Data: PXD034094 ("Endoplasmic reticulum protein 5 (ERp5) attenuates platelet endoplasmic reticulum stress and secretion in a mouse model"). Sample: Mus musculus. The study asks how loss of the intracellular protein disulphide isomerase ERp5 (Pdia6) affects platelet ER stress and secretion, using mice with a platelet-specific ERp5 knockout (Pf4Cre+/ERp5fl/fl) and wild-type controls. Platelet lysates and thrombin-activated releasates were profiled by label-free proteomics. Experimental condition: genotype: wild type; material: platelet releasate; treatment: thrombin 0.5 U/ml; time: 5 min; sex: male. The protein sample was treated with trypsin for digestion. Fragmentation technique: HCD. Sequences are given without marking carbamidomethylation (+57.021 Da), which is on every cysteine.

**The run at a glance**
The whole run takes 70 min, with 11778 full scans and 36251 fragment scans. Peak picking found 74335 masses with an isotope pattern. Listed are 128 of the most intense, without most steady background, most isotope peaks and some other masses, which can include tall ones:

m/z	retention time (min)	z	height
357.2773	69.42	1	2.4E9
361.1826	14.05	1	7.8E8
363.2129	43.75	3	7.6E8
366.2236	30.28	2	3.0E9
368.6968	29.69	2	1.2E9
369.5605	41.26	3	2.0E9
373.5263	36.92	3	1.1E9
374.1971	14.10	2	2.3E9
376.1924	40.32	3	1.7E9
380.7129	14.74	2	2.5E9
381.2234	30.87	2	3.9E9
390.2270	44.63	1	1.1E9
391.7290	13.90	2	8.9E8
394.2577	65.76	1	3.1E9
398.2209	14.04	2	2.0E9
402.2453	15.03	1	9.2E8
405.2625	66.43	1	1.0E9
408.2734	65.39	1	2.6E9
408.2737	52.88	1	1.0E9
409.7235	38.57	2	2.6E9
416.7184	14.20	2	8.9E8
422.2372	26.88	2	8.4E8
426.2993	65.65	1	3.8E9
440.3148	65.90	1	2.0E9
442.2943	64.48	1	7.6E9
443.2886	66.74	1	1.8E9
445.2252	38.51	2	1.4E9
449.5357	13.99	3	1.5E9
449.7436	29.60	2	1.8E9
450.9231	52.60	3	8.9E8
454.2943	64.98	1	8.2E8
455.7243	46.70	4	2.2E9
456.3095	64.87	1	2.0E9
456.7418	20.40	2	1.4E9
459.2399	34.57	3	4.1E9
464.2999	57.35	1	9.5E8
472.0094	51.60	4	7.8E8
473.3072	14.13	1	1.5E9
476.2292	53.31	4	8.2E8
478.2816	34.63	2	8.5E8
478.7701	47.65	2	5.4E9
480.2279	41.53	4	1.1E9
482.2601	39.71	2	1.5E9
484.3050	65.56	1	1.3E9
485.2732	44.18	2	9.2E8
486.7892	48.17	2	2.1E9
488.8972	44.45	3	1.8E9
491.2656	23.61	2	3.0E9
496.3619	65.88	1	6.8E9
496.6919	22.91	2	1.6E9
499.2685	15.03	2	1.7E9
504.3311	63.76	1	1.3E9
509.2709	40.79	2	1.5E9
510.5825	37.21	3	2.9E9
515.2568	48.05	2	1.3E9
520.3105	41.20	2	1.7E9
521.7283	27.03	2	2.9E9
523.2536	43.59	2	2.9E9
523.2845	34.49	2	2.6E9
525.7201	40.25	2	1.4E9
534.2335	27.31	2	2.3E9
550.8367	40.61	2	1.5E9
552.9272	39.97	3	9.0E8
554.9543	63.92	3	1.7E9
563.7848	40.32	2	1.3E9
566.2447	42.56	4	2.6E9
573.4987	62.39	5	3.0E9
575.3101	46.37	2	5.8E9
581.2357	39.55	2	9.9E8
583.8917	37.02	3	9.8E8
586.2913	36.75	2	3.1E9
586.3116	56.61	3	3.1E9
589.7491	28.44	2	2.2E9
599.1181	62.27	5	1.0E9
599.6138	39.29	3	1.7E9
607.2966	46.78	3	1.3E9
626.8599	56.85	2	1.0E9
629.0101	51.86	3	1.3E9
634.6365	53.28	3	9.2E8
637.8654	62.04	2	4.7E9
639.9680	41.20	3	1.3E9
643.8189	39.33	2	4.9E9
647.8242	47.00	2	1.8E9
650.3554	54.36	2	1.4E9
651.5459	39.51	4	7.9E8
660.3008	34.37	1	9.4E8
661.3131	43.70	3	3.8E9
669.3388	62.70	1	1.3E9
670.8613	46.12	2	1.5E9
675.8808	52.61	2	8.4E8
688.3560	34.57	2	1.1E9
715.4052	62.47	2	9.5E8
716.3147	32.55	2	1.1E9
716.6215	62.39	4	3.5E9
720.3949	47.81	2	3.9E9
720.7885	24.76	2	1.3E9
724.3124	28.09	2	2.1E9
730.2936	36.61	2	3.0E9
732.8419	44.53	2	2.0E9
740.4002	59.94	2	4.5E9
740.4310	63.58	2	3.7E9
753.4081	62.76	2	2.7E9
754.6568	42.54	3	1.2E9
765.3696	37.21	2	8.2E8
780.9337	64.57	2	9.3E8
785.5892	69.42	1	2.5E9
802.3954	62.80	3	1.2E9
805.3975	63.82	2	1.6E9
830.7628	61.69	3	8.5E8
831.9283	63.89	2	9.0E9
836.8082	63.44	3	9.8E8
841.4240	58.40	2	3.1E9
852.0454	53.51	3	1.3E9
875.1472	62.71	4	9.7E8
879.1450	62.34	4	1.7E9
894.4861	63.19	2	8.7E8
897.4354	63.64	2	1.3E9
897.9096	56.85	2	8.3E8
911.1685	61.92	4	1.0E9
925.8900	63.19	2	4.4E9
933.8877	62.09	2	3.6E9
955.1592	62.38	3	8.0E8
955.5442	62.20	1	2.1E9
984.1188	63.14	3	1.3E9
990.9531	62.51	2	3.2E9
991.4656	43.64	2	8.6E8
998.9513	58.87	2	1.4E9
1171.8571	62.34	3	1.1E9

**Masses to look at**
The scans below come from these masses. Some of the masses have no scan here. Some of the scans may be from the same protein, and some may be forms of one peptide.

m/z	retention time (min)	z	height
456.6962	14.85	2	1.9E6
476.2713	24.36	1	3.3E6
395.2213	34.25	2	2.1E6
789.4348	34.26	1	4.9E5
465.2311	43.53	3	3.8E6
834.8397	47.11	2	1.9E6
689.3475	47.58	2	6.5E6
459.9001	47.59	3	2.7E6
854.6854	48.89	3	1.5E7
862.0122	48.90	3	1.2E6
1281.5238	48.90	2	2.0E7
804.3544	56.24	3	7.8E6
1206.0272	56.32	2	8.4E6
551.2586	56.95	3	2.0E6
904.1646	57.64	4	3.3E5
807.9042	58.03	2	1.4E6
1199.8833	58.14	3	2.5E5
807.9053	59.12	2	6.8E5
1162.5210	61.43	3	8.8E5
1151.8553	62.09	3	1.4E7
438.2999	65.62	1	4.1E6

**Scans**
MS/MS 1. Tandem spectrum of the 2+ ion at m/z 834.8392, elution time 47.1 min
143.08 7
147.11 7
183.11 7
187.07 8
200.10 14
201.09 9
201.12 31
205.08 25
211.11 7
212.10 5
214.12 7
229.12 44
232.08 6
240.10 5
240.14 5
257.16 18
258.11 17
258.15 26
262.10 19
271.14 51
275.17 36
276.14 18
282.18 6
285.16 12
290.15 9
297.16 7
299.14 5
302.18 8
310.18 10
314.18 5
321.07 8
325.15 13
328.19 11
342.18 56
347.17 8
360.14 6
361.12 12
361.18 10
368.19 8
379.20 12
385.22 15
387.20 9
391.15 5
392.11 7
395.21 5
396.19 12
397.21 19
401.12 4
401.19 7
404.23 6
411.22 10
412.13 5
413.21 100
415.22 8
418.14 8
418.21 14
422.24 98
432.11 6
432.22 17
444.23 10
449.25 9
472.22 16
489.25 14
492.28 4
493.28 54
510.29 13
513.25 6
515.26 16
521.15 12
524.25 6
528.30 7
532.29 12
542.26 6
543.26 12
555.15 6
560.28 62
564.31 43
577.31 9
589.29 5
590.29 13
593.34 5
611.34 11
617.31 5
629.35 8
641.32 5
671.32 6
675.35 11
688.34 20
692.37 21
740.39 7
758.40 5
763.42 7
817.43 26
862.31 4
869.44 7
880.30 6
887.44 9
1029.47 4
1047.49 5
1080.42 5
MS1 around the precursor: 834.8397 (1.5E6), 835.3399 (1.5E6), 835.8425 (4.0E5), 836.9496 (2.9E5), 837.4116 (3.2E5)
Best candidate: EVVSLTEECCAEGAD
Confidence: 99%
Other possibilities: none
Source protein: Vitamin D-binding protein (Gc, P21614)
Interpreted peaks:
205.08  y2
262.10  y3
391.15  y4
229.12  b2
328.19  b3
415.22  b4
528.30  b5
629.35  b6
758.40  b7
887.44  b8
187.07  y2-H2O
211.11  b2-H2O
310.18  b3-H2O
397.21  b4-H2O
510.29  b5-H2O
611.34  b6-H2O
740.39  b7-H2O
869.44  b8-H2O
1029.47  b9-H2O
201.12  a2

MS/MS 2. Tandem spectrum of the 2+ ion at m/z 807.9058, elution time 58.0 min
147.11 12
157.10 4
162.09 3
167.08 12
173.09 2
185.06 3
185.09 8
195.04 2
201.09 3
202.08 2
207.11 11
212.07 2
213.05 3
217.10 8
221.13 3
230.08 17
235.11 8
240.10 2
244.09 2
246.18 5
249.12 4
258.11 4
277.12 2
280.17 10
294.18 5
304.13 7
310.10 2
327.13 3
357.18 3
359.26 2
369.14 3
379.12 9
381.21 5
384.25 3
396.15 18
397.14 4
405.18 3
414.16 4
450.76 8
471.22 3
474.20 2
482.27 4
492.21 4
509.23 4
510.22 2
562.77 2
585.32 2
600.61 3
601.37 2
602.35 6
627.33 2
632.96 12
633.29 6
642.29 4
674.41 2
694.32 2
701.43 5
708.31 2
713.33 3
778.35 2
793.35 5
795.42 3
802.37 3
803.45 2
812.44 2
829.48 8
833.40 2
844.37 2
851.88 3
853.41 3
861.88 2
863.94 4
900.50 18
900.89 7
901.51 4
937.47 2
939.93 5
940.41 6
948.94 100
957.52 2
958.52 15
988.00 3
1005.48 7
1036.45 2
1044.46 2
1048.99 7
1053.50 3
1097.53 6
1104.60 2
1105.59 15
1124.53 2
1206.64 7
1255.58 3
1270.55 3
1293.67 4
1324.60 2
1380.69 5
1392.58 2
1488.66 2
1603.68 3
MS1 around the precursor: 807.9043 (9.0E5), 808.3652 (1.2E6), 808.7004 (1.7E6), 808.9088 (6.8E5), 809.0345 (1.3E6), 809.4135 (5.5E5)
Best candidate: FSSSTFEQVNQ(deam)LVK
Confidence: 65%
Other possibilities: FSSSTFEQVN(deam)QLVK [35%]
Source protein: Vitamin D-binding protein (Gc, P21614)
Interpreted peaks for the first candidate:
147.11  y1
246.18  y2
359.26  y3
602.35  y5
701.43  y6
829.48  y7
958.52  y8
1105.59  y9
1206.64  y10
1293.67  y11
1380.69  y12
235.11  b2
510.22  b5
585.32  y5-NH3
812.44  y7-NH3
217.10  b2-H2O
304.13  b3-H2O
492.21  b5-H2O
207.11  a2
357.18  internal EQV
405.18  internal FEQ
471.22  internal EQVN

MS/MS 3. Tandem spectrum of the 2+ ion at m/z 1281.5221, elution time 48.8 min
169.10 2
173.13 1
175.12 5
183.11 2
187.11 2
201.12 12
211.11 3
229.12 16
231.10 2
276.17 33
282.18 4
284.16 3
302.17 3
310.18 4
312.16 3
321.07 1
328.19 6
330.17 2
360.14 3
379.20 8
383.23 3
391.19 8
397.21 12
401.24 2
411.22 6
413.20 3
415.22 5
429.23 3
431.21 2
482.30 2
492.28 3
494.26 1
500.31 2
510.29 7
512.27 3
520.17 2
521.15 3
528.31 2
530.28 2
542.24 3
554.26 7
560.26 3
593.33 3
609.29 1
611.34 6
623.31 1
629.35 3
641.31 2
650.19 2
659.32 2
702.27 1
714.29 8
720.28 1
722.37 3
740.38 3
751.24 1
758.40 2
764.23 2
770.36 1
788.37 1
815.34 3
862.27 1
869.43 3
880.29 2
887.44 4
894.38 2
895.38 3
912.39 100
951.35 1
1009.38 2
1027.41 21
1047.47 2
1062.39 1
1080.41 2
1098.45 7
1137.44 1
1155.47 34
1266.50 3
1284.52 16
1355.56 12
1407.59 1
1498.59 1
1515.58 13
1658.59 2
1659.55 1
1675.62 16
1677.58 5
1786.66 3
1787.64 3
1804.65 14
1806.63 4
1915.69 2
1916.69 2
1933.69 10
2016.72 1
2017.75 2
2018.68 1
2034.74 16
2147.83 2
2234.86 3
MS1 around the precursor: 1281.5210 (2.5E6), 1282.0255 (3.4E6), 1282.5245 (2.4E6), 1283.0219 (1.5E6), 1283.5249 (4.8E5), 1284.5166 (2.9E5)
Compared with scan 1, this peptide measures about 893.37 Da heavier. Shared peaks include scan 1's b2, b3, b4, b5, b6, b7 and b8. Moved by the same mass: that scan's y2 to 1098.45 (y9 here), y3 to 1155.47 (y10 here), y4 to 1284.52 (y11 here).
Best candidate: EVVSLTEECCAEGADPTCYDTR
Confidence: 99%
Other possibilities: none
Source protein: Vitamin D-binding protein (Gc, P21614)
Interpreted peaks:
175.12  y1
276.17  y2
391.19  y3
554.26  y4
714.29  y5
815.34  y6
912.39  y7
1027.41  y8
1098.45  y9
1155.47  y10
1284.52  y11
1355.56  y12
1515.58  y13
1675.62  y14
1804.65  y15
1933.69  y16
2034.74  y17
2147.83  y18
2234.86  y19
229.12  b2
328.19  b3
415.22  b4
528.31  b5
629.35  b6
758.40  b7
887.44  b8
1047.47  b9
894.38  y7-H2O
1266.50  y11-H2O
1658.59  y14-NH3
1787.64  y15-NH3
1915.69  y16-H2O
2016.72  y17-H2O
211.11  b2-H2O
310.18  b3-H2O
397.21  b4-H2O
510.29  b5-H2O
611.34  b6-H2O
740.38  b7-H2O
869.43  b8-H2O
201.12  a2
500.31  a5
169.10  internal VS-H2O
187.11  internal VS
231.10  internal TE
284.16  internal SLT-H2O
302.17  internal SLT
321.07  internal CC
360.14  internal TEE
401.24  internal VSLT
431.21  internal SLTE
520.17  internal TEEC
521.15  internal ECCA
1916.69  y16-H2O isotope

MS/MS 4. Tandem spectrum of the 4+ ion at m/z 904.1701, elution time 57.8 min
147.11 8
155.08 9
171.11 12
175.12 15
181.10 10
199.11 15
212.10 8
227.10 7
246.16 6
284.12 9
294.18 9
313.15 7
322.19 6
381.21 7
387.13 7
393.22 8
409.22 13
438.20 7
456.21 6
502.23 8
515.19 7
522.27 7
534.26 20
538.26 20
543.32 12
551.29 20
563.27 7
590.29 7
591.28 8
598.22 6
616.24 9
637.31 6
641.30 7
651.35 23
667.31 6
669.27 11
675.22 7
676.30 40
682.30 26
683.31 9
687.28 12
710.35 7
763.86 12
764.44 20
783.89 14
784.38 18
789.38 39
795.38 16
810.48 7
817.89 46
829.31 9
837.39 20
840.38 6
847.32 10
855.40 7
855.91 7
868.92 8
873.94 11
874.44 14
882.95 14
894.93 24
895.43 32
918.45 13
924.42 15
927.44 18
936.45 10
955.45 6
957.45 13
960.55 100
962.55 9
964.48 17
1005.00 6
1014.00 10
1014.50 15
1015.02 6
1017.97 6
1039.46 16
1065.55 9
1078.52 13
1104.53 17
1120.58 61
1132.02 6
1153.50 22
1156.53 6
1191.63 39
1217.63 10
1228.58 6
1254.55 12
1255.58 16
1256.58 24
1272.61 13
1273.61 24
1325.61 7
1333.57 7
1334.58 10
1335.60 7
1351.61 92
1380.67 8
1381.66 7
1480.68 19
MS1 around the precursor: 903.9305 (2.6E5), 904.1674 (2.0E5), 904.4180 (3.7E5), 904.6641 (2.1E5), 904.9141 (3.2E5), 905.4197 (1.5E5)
Best candidate: KLCM(diox)AALSHQPQEFPTYVEPTNDEICEAFR
Confidence: 75%
Other possibilities: none
Source protein: Vitamin D-binding protein (Gc, P21614), if the peptide is right
Interpreted peaks:
175.12  y1
322.19  y2
393.22  y3
522.27  y4
682.30  y5
795.38  y6
924.42  y7
1039.46  y8
1153.50  y9
1254.55  y10
1351.61  y11
676.30  y11^2+
763.86  b13^2+
837.39  b14^2+
936.45  b16^2+
1017.97  b17^2+
1132.02  b19^2+
1333.57  y11-H2O
1334.58  y11-NH3
1480.68  y25-H2O^2+
927.44  b16-H2O^2+
313.15  internal PTN
409.22  internal ALSH
502.23  internal PQEF

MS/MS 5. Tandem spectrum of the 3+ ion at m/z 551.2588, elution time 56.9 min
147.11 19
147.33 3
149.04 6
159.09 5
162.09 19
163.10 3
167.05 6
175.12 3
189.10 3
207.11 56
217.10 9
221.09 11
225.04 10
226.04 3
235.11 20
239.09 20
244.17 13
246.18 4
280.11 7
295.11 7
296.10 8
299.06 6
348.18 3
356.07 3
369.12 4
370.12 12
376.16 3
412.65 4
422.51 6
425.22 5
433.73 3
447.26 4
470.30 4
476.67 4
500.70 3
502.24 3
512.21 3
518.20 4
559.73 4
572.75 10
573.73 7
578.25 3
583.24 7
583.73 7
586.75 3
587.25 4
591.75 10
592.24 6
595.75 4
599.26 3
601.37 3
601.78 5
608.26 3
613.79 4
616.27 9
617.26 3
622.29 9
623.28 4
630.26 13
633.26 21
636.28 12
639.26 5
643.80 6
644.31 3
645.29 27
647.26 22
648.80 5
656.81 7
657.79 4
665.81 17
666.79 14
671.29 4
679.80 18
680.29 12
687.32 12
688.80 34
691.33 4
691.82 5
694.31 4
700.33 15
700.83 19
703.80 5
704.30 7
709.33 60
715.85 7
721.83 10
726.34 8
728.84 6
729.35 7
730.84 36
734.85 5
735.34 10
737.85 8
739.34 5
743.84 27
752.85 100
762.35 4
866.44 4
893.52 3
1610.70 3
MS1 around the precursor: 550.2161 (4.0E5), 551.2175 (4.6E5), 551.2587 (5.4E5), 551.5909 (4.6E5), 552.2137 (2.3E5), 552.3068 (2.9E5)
Best candidate: unassigned

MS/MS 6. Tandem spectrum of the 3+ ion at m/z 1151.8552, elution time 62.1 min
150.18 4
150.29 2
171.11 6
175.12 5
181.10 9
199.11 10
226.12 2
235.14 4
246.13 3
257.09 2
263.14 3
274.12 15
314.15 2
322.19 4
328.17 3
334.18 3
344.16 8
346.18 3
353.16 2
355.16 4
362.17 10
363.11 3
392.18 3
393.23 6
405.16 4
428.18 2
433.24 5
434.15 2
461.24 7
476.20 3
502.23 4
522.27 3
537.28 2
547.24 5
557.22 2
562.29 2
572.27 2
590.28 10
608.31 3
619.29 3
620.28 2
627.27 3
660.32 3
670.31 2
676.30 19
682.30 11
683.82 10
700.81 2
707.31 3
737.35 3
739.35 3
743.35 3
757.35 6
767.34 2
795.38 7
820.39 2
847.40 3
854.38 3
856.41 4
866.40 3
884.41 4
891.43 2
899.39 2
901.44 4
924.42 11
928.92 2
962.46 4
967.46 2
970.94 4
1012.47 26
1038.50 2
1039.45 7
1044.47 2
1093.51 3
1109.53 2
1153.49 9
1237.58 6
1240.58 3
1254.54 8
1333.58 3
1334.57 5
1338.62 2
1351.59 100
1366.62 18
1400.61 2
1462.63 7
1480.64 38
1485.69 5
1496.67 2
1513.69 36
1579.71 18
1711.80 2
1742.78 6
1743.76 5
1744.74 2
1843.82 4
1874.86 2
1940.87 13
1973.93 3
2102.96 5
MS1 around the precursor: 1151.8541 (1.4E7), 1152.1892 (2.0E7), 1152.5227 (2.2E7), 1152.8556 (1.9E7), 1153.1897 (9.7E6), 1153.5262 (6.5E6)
Best candidate: LCMAALSHQPQEFPTYVEPTNDEICEAFR
Confidence: 99%
Other possibilities: none
Source protein: Vitamin D-binding protein (Gc, P21614)
Interpreted peaks:
175.12  y1
322.19  y2
393.23  y3
522.27  y4
682.30  y5
795.38  y6
924.42  y7
1039.45  y8
1153.49  y9
1254.54  y10
1351.59  y11
676.30  y11^2+
1480.64  y12
1579.71  y13
1742.78  y14
1843.82  y15
1940.87  y16
970.94  y16^2+
1044.47  y17^2+
274.12  b2
405.16  b3
476.20  b4
547.24  b5
660.32  b6
884.41  b8
1012.47  b9
1109.53  b10
1237.58  b11
619.29  b11^2+
1366.62  b12
683.82  b12^2+
1513.69  b13
757.35  b13^2+
1711.80  b15
856.41  b15^2+
1874.86  b16
1973.93  b17
2102.96  b18
1333.58  y11-H2O
1334.57  y11-NH3
1462.63  y12-H2O
866.40  b8-H2O
1496.67  b13-NH3
847.40  b15-H2O^2+
928.92  b16-H2O^2+
246.13  a2
1338.62  a12
1485.69  a13
171.11  internal PT-CO
181.10  internal PT-H2O
199.11  internal PT
226.12  internal QP
235.14  internal YV-CO
263.14  internal YV
328.17  internal FPT-H2O
344.16  internal PTY-H2O
346.18  internal FPT
353.16  internal SHQ
355.16  internal PQE
362.17  internal PTY
363.11  internal CMA
392.18  internal YVE
428.18  internal PTND
434.15  internal CMAA
461.24  internal PTYV
502.23  internal PQEF
557.22  internal PTNDE
590.28  internal PTYVE

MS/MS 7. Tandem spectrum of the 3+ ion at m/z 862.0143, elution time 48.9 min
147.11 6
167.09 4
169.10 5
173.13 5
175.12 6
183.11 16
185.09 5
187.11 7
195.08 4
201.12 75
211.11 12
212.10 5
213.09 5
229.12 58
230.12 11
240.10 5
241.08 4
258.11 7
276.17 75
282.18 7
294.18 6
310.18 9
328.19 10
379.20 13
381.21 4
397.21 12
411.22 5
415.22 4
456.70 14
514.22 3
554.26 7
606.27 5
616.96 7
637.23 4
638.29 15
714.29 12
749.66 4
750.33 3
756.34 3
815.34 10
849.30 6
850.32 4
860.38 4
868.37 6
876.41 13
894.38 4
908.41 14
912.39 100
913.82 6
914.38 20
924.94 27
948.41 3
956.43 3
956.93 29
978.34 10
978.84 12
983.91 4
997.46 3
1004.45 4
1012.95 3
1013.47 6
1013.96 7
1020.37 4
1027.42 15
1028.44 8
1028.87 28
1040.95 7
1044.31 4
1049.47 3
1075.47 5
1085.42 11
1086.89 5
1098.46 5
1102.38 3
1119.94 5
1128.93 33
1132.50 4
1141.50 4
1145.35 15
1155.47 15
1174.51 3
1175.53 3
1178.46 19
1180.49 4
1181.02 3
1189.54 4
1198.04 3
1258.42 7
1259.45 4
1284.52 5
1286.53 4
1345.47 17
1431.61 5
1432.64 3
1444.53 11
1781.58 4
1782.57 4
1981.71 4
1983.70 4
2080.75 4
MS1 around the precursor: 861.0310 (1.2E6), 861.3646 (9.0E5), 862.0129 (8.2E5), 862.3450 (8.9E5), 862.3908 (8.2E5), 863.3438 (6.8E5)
Against scan 3, this peptide measures about 21.99 Da heavier. The peaks in common include scan 3's y2, y4, y5, y6, y7, y8, y9 and y10.
Best candidate: EVVSLTEECCAEGADPTCYDTR and a sodium ion in place of a proton (+21.982 Da), position not fixed by the fragments
Confidence: 90%
Other possibilities: none
Source protein: Vitamin D-binding protein (Gc, P21614)
Interpreted peaks:
175.12  y1
276.17  y2
554.26  y4
714.29  y5
815.34  y6
912.39  y7
456.70  y7^2+
1027.42  y8
514.22  y8^2+
1098.46  y9
1155.47  y10
849.30  y14^2+
913.82  y15^2+
978.34  y16^2+
1028.87  y17^2+
1085.42  y18^2+
1128.93  y19^2+
1178.46  y20^2+
229.12  b2
328.19  b3
415.22  b4
894.38  y7-H2O
1020.37  y17-NH3^2+
1119.94  y19-H2O^2+
211.11  b2-H2O
310.18  b3-H2O
397.21  b4-H2O
201.12  a2
169.10  internal VS-H2O
185.09  internal DP-CO
187.11  internal VS
213.09  internal DP
637.23  internal PTCYD
978.84  y16^2+ isotope

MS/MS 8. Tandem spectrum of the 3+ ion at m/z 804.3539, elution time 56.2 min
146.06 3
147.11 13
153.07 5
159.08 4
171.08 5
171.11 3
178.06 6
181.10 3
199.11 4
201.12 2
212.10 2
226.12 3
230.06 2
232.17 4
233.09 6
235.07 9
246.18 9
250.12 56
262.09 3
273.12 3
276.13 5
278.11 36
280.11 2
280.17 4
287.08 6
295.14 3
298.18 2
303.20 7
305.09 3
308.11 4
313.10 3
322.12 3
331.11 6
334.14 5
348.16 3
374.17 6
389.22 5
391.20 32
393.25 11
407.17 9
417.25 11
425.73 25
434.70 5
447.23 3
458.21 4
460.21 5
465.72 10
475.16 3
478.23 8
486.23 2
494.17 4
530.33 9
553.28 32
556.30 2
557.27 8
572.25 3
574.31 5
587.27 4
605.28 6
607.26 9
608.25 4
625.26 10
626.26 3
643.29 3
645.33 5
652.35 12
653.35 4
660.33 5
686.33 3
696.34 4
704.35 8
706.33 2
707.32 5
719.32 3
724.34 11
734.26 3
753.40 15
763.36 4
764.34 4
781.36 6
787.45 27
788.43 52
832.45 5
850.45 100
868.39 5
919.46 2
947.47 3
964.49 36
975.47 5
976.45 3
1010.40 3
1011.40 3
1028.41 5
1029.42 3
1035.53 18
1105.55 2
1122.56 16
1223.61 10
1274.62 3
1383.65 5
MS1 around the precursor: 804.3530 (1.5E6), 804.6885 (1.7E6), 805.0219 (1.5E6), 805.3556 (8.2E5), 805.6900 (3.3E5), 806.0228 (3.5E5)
Best candidate: NYLSM(ox)VGSCCTSANPTVCFVK
Confidence: 99%
Other possibilities: none
Source protein: Vitamin D-binding protein (Gc, P21614)
Interpreted peaks:
147.11  y1
246.18  y2
393.25  y3
553.28  y4
652.35  y5
753.40  y6
850.45  y7
425.73  y7^2+
964.49  y8
1035.53  y9
1122.56  y10
1223.61  y11
1383.65  y12
278.11  b2
391.20  b3
478.23  b4
625.26  b5
724.34  b6
781.36  b7
868.39  b8
1028.41  b9
832.45  y7-H2O
947.47  y8-NH3
1105.55  y10-NH3
374.17  b3-NH3
460.21  b4-H2O
607.26  b5-H2O
660.33  b6-CH4SO
706.33  b6-H2O
764.34  b7-NH3
1010.40  b9-H2O
1011.40  b9-NH3
250.12  a2
696.34  a6
159.08  internal SA
171.11  internal PT-CO
181.10  internal PT-H2O
199.11  internal PT
201.12  internal LS
212.10  internal NP
235.07  internal SM(ox)
262.09  internal CT
273.12  internal SAN
280.11  internal CF-CO
280.17  internal PTV-H2O
287.08  internal GSC-H2O
298.18  internal PTV
305.09  internal GSC
308.11  internal CF
334.14  internal SM(ox)V
348.16  internal LSM(ox)
407.17  internal VCF
447.23  internal LSM(ox)V
458.21  internal PTVC
605.28  internal PTVCF
704.35  internal PTVCFV

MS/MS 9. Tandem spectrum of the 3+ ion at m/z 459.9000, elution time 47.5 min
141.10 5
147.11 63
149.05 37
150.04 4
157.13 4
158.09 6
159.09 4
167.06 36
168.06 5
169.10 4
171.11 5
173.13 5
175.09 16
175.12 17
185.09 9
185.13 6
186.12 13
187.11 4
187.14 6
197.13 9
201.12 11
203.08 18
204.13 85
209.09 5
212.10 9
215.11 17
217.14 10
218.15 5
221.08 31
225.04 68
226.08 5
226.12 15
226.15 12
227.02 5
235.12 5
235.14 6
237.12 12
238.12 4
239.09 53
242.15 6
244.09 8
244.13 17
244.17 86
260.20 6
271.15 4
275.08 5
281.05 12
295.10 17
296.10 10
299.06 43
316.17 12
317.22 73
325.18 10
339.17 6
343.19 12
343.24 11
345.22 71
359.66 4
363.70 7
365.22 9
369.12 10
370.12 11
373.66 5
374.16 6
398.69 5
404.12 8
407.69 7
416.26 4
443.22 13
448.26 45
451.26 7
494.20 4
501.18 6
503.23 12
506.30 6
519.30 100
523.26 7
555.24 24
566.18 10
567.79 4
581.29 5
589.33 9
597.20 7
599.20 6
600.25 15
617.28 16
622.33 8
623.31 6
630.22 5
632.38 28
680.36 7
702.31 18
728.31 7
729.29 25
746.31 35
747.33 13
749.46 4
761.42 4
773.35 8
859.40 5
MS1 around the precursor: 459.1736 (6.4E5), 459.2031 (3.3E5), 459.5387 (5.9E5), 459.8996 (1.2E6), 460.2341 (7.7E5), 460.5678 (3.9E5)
Best candidate: DKVCNELAMLGK
Confidence: 99%
Other possibilities: none
Source protein: Vitamin D-binding protein (Gc, P21614)
Interpreted peaks:
147.11  y1
204.13  y2
317.22  y3
448.26  y4
519.30  y5
632.38  y6
761.42  y7
567.79  y10^2+
244.13  b2
503.23  b4
617.28  b5
746.31  b6
373.66  b6^2+
859.40  b7
186.12  y2-H2O
187.11  y2-NH3
226.12  b2-H2O
325.18  b3-H2O
600.25  b5-NH3
728.31  b6-H2O
729.29  b6-NH3
316.17  internal LAM
404.12  internal CNE

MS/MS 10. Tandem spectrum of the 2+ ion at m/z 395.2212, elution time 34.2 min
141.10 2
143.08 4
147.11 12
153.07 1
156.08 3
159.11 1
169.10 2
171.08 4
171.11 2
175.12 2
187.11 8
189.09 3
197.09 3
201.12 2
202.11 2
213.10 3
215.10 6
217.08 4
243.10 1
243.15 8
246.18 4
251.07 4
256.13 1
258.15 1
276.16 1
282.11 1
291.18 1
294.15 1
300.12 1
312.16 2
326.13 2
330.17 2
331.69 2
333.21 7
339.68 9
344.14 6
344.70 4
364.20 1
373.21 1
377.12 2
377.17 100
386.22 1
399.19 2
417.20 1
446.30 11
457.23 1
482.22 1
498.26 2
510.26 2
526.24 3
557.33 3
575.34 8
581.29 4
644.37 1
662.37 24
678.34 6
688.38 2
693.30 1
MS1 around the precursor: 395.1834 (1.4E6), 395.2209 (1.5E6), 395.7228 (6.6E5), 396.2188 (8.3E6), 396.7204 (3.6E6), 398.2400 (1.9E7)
Best candidate: (+26)-TSELSVK
Confidence: 85%
Other possibilities: none
Source protein: Vitamin D-binding protein (Gc, P21614)
Interpreted peaks:
147.11  y1
246.18  y2
333.21  y3
446.30  y4
575.34  y5
662.37  y6
331.69  y6^2+
215.10  b2
344.14  b3
457.23  b4
557.33  y5-H2O
644.37  y6-H2O
197.09  b2-H2O
326.13  b3-H2O
187.11  a2
386.22  precursor-H2O^2+
312.16  internal SEL-H2O
330.17  internal SEL
417.20  internal SELS

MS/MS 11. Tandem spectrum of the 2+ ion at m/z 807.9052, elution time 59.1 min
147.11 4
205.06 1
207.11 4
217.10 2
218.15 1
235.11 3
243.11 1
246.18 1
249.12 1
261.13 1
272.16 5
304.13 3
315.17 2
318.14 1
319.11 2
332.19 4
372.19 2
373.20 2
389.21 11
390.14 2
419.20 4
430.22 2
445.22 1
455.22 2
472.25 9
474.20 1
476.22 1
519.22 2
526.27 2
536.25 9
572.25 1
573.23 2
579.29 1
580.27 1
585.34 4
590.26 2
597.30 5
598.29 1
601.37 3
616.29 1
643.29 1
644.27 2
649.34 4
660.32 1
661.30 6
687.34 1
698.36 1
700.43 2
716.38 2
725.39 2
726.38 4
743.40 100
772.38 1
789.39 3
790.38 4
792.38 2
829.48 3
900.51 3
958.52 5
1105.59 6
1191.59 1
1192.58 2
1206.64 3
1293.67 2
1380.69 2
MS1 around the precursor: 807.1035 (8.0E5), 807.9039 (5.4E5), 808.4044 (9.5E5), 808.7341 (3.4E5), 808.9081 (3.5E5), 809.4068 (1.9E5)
Best candidate: FSSSTFEQ(deam)VNQLVK
Confidence: 98%
Other possibilities: none
Source protein: Vitamin D-binding protein (Gc, P21614)
Interpreted peaks:
147.11  y1
246.18  y2
601.37  y5
700.43  y6
829.48  y7
958.52  y8
1105.59  y9
1206.64  y10
1293.67  y11
1380.69  y12
235.11  b2
217.10  b2-H2O
304.13  b3-H2O
207.11  a2

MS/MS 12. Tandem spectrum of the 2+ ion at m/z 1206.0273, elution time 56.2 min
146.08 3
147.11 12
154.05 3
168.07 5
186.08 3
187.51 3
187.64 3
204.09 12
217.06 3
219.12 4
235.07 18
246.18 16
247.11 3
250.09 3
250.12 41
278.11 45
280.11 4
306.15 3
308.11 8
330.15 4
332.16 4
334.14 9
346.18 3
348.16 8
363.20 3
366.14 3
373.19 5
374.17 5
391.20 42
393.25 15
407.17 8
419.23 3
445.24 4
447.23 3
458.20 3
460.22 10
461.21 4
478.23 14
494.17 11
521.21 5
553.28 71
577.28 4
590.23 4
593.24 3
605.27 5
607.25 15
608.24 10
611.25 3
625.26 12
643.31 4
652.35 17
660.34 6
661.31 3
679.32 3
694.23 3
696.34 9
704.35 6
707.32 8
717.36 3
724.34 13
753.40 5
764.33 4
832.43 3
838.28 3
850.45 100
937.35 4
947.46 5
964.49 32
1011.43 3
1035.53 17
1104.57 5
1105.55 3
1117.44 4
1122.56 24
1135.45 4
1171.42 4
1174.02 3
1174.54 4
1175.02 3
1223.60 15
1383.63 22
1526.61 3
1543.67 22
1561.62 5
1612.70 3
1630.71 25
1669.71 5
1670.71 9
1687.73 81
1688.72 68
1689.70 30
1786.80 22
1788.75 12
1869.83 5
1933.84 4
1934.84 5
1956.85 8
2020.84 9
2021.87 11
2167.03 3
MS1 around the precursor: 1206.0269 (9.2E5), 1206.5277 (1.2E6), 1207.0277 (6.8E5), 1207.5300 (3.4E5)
The same neutral mass as scan 8, at another charge and at about the same time. Recurring here: that scan's y5, y6, y7, y8, y9, y10, y11 and y12.
Best candidate: NYLSM(ox)VGSCCTSANPTVCFVK
Confidence: 99%
Other possibilities: none
Source protein: Vitamin D-binding protein (Gc, P21614)
Interpreted peaks:
147.11  y1
246.18  y2
393.25  y3
553.28  y4
652.35  y5
753.40  y6
850.45  y7
964.49  y8
1035.53  y9
1122.56  y10
1223.60  y11
1383.63  y12
1543.67  y13
1630.71  y14
1687.73  y15
1786.80  y16
1933.84  y17
2020.84  y18
278.11  b2
391.20  b3
478.23  b4
625.26  b5
724.34  b6
1561.62  b14
832.43  y7-H2O
947.46  y8-NH3
1104.57  y10-H2O
1105.55  y10-NH3
1612.70  y14-H2O
1669.71  y15-H2O
1670.71  y15-NH3
1869.83  y17-CH4SO
1956.85  y18-CH4SO
373.19  b3-H2O
374.17  b3-NH3
460.22  b4-H2O
461.21  b4-NH3
607.25  b5-H2O
608.24  b5-NH3
707.32  b6-NH3
717.36  b7-CH4SO
764.33  b7-NH3
1171.42  b10-NH3
250.12  a2
363.20  a3
696.34  a6
217.06  internal SM(ox)-H2O
219.12  internal M(ox)V-CO
235.07  internal SM(ox)
247.11  internal M(ox)V
280.11  internal CF-CO
308.11  internal CF
330.15  internal LSM(ox)-H2O
334.14  internal SM(ox)V
348.16  internal LSM(ox)
407.17  internal VCF
447.23  internal LSM(ox)V
458.20  internal PTVC
605.27  internal PTVCF
704.35  internal PTVCFV
1934.84  y17 isotope

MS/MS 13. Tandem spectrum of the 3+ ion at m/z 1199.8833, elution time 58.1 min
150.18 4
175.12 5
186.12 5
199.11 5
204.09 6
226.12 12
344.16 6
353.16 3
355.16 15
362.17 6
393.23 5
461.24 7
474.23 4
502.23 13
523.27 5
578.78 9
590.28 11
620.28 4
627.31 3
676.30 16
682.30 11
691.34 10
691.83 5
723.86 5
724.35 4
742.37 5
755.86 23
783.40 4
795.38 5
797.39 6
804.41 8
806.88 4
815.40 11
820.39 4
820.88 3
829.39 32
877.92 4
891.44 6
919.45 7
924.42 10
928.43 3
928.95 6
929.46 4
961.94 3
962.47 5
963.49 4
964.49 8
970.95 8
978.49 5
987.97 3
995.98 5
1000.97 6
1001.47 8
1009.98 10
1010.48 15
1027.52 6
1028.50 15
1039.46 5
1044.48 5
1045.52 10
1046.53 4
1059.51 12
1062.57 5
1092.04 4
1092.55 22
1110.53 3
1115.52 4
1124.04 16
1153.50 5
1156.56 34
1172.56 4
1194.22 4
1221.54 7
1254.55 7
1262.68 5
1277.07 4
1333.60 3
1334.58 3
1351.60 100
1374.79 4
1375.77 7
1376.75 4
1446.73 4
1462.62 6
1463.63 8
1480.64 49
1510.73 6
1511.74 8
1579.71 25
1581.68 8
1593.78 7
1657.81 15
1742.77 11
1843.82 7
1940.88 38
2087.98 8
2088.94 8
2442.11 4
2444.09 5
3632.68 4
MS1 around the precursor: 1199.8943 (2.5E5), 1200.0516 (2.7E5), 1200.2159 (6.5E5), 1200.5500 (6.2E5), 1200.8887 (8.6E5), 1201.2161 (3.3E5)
Compared with scan 6, this peptide measures about 144.08 Da heavier. Recurring here: scan 6's y11^2+, y12, y13, y14, y15, y16, y16^2+ and y17^2+. Shifted by that mass, divided by the ion's charge: that scan's b4 to 620.28 (b5 here), b6 to 804.41 (b7 here), b8 to 1028.50 (b9 here), b9 to 1156.56 (b10 here), b11^2+ to 691.34 (b12^2+ here).
Best candidate: KLCM(ox)AALSHQPQEFPTYVEPTNDEICEAFR
Confidence: 99%
Other possibilities: none
Source protein: Vitamin D-binding protein (Gc, P21614)
Interpreted peaks:
175.12  y1
393.23  y3
682.30  y5
795.38  y6
924.42  y7
1039.46  y8
1153.50  y9
1254.55  y10
1351.60  y11
676.30  y11^2+
1480.64  y12
1579.71  y13
1742.77  y14
1843.82  y15
1940.88  y16
970.95  y16^2+
1044.48  y17^2+
2442.11  y20
1221.54  y20^2+
620.28  b5
804.41  b7
891.44  b8
1028.50  b9
1156.56  b10
578.78  b10^2+
627.31  b11^2+
691.34  b12^2+
1510.73  b13
755.86  b13^2+
1657.81  b14
829.39  b14^2+
877.92  b15^2+
928.43  b16^2+
1009.98  b17^2+
1059.51  b18^2+
1124.04  b19^2+
1172.56  b20^2+
1333.60  y11-H2O
1334.58  y11-NH3
1462.62  y12-H2O
1463.63  y12-NH3
961.94  y16-H2O^2+
1277.07  y21-NH3^2+
1010.48  b9-H2O
1593.78  b14-CH4SO
820.39  b14-H2O^2+
820.88  b14-NH3^2+
919.45  b16-H2O^2+
1000.97  b17-H2O^2+
1001.47  b17-NH3^2+
1115.52  b19-NH3^2+
1194.22  precursor-NH3^3+
199.11  internal PT
226.12  internal QP
344.16  internal PTY-H2O
353.16  internal SHQ
355.16  internal PQE
362.17  internal PTY
461.24  internal PTYV
502.23  internal PQEF
590.28  internal PTYVE
1511.74  b13 isotope

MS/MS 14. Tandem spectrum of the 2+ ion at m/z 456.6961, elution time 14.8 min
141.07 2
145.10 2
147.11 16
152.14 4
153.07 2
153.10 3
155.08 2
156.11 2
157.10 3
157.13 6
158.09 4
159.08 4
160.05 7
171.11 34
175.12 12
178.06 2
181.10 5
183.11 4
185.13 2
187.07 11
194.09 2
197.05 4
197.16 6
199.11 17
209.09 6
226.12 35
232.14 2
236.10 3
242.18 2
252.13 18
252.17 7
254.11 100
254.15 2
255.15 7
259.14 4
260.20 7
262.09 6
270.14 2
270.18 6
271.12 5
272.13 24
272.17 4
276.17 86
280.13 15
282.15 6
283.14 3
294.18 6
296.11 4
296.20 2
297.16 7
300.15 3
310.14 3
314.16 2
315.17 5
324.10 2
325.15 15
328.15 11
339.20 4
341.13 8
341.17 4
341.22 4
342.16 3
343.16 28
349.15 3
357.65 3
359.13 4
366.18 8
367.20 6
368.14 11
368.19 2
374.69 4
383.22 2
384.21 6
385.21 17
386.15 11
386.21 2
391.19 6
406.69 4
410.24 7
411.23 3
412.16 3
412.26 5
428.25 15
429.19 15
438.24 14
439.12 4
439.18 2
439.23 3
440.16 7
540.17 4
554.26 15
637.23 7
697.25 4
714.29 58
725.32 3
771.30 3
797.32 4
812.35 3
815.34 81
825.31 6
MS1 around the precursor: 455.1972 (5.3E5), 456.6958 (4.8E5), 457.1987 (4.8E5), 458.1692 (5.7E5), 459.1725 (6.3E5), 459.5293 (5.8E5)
Relative to scan 3, this peptide measures about 1649.65 Da lighter. Recurring here: that scan's y1, y2, y3, y4, y5 and y6.
Best candidate: PTCYDTR
Confidence: 99%
Other possibilities: none
Source protein: Vitamin D-binding protein (Gc, P21614)
Interpreted peaks:
175.12  y1
276.17  y2
391.19  y3
554.26  y4
714.29  y5
357.65  y5^2+
815.34  y6
199.11  b2
359.13  b3
637.23  b5
158.09  y1-NH3
259.14  y2-NH3
697.25  y5-NH3
181.10  b2-H2O
341.13  b3-H2O
171.11  a2

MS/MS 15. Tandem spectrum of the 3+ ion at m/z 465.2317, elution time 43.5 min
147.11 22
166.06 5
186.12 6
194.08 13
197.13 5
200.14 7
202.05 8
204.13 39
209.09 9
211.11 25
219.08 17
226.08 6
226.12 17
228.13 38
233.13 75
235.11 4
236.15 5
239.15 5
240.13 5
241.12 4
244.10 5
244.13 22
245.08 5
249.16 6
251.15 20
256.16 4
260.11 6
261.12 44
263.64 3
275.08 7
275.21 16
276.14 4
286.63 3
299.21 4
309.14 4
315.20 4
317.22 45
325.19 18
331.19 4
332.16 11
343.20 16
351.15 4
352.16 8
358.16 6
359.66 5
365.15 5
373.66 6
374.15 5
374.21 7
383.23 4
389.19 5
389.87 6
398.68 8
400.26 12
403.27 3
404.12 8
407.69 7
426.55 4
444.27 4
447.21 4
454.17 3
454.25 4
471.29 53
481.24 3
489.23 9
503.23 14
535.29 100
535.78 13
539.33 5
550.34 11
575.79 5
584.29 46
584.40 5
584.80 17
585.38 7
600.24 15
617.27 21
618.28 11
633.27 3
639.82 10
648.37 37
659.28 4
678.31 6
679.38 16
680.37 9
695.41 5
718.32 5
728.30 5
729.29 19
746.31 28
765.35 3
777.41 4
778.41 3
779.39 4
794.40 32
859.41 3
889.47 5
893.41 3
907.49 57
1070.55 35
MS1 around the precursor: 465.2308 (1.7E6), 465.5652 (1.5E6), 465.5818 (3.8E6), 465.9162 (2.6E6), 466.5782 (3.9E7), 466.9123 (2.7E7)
Against scan 9, this peptide measures about 16.00 Da heavier. The peaks in common include that scan's b4, b5, b6, b6^2+, b7, y1, y2 and y3. Moved by the same mass, divided by the ion's charge: that scan's y5 to 535.29, y6 to 648.37, y7 to 777.41, y10^2+ to 575.79.
Best candidate: DKVCNELAM(ox)LGK
Confidence: 99%
Other possibilities: none
Source protein: Vitamin D-binding protein (Gc, P21614)
Interpreted peaks:
147.11  y1
204.13  y2
317.22  y3
535.29  y5
648.37  y6
777.41  y7
575.79  y10^2+
639.82  y11^2+
244.13  b2
343.20  b3
503.23  b4
617.27  b5
309.14  b5^2+
746.31  b6
373.66  b6^2+
859.41  b7
186.12  y2-H2O
299.21  y3-H2O
471.29  y5-CH4SO
226.12  b2-H2O
325.19  b3-H2O
600.24  b5-NH3
728.30  b6-H2O
729.29  b6-NH3
365.15  b6-NH3^2+
315.20  a3
718.32  a6
332.16  internal LAM(ox)
374.15  internal VCN
389.19  internal AM(ox)LG
404.12  internal CNE
Likely interfering peptide: VQPYLDEFQKK (3+), giving b2 228.13, y2 275.21, y3 403.27, y4 550.34, y5 679.38, y6 794.40, y7 907.49, y8 1070.55

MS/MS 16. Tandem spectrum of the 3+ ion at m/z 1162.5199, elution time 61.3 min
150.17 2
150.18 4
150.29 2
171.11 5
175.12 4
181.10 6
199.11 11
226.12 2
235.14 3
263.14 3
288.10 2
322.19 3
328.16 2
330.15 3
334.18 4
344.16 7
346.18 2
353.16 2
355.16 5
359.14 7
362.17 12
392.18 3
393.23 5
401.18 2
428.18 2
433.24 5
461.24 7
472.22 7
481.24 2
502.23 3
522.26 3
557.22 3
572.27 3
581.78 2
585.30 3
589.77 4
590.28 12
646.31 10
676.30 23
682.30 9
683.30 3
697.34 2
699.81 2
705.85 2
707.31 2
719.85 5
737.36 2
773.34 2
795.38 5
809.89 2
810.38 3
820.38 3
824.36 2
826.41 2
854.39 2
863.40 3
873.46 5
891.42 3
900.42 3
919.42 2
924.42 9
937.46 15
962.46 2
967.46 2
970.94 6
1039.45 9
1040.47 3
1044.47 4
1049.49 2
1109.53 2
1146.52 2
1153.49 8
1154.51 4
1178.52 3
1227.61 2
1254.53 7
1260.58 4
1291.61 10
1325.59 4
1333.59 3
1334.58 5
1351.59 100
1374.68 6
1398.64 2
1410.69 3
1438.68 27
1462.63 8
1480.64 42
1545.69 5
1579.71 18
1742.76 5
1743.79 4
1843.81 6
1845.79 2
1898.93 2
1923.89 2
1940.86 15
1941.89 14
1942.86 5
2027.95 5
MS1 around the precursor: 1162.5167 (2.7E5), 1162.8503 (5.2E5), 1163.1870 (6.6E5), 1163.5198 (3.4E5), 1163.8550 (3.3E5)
Relative to scan 6, the neutral mass is about 31.99 Da heavier. Shared peaks include that scan's y11, y11^2+, y12, y13, y14, y15, y16 and y16^2+. Moved by the same mass, divided by the ion's charge: that scan's b9 to 1044.47, b12 to 1398.64, b12^2+ to 699.81, b13 to 1545.69, b13^2+ to 773.34.
Best candidate: LCM(diox)AALSHQPQEFPTYVEPTNDEICEAFR
Confidence: 80%
Other possibilities: none
Source protein: Vitamin D-binding protein (Gc, P21614), if the peptide is right
Interpreted peaks:
175.12  y1
322.19  y2
393.23  y3
522.26  y4
682.30  y5
795.38  y6
924.42  y7
1039.45  y8
1153.49  y9
1254.53  y10
1351.59  y11
676.30  y11^2+
1480.64  y12
1579.71  y13
1742.76  y14
1843.81  y15
1940.86  y16
970.94  y16^2+
1044.47  b9
1398.64  b12
699.81  b12^2+
1545.69  b13
773.34  b13^2+
1743.79  b15
1333.59  y11-H2O
1334.58  y11-NH3
1462.63  y12-H2O
863.40  b15-H2O^2+
171.11  internal PT-CO
181.10  internal PT-H2O
199.11  internal PT
226.12  internal QP
235.14  internal YV-CO
263.14  internal YV
328.16  internal FPT-H2O
344.16  internal PTY-H2O
346.18  internal FPT
353.16  internal SHQ
355.16  internal PQE
362.17  internal PTY
392.18  internal YVE
428.18  internal PTND
461.24  internal PTYV
502.23  internal PQEF
557.22  internal PTNDE
590.28  internal PTYVE

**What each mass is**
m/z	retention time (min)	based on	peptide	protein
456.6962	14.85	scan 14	PTCYDTR	Gc
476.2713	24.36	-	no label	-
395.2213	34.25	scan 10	(+26)-TSELSVK	Gc
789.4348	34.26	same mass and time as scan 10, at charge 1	(+26)-TSELSVK	Gc
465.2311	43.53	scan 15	DKVCNELAM(ox)LGK	Gc
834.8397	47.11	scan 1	EVVSLTEECCAEGAD	Gc
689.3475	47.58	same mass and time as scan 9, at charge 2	DKVCNELAMLGK	Gc
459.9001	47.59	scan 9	DKVCNELAMLGK	Gc
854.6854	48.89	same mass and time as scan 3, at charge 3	EVVSLTEECCAEGADPTCYDTR	Gc
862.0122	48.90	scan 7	EVVSLTEECCAEGADPTCYDTR with a sodium ion in place of a proton (+21.982 Da) (unlocalised)	Gc
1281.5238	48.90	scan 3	EVVSLTEECCAEGADPTCYDTR	Gc
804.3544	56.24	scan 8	NYLSM(ox)VGSCCTSANPTVCFVK	Gc
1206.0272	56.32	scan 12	NYLSM(ox)VGSCCTSANPTVCFVK	Gc
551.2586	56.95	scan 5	no label	-
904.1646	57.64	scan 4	KLCM(diox)AALSHQPQEFPTYVEPTNDEICEAFR (uncertain)	Gc, if the peptide is right
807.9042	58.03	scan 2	FSSSTFEQVNQ(deam)LVK (site uncertain)	Gc
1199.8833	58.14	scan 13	KLCM(ox)AALSHQPQEFPTYVEPTNDEICEAFR	Gc
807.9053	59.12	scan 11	FSSSTFEQ(deam)VNQLVK	Gc
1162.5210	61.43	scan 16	LCM(diox)AALSHQPQEFPTYVEPTNDEICEAFR (uncertain)	Gc, if the peptide is right
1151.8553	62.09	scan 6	LCMAALSHQPQEFPTYVEPTNDEICEAFR	Gc
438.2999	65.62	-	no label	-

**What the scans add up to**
- Scans 1, 2, 3, 6, 7, 8, 9, 10, 11, 12, 13, 14 and 15: 9 peptides of Vitamin D-binding protein (Gc, P21614). These scans cover residues 26-37, 52-94, 120-149 and 181-201 of its 476 residues. Scans 4 and 16 may belong here too.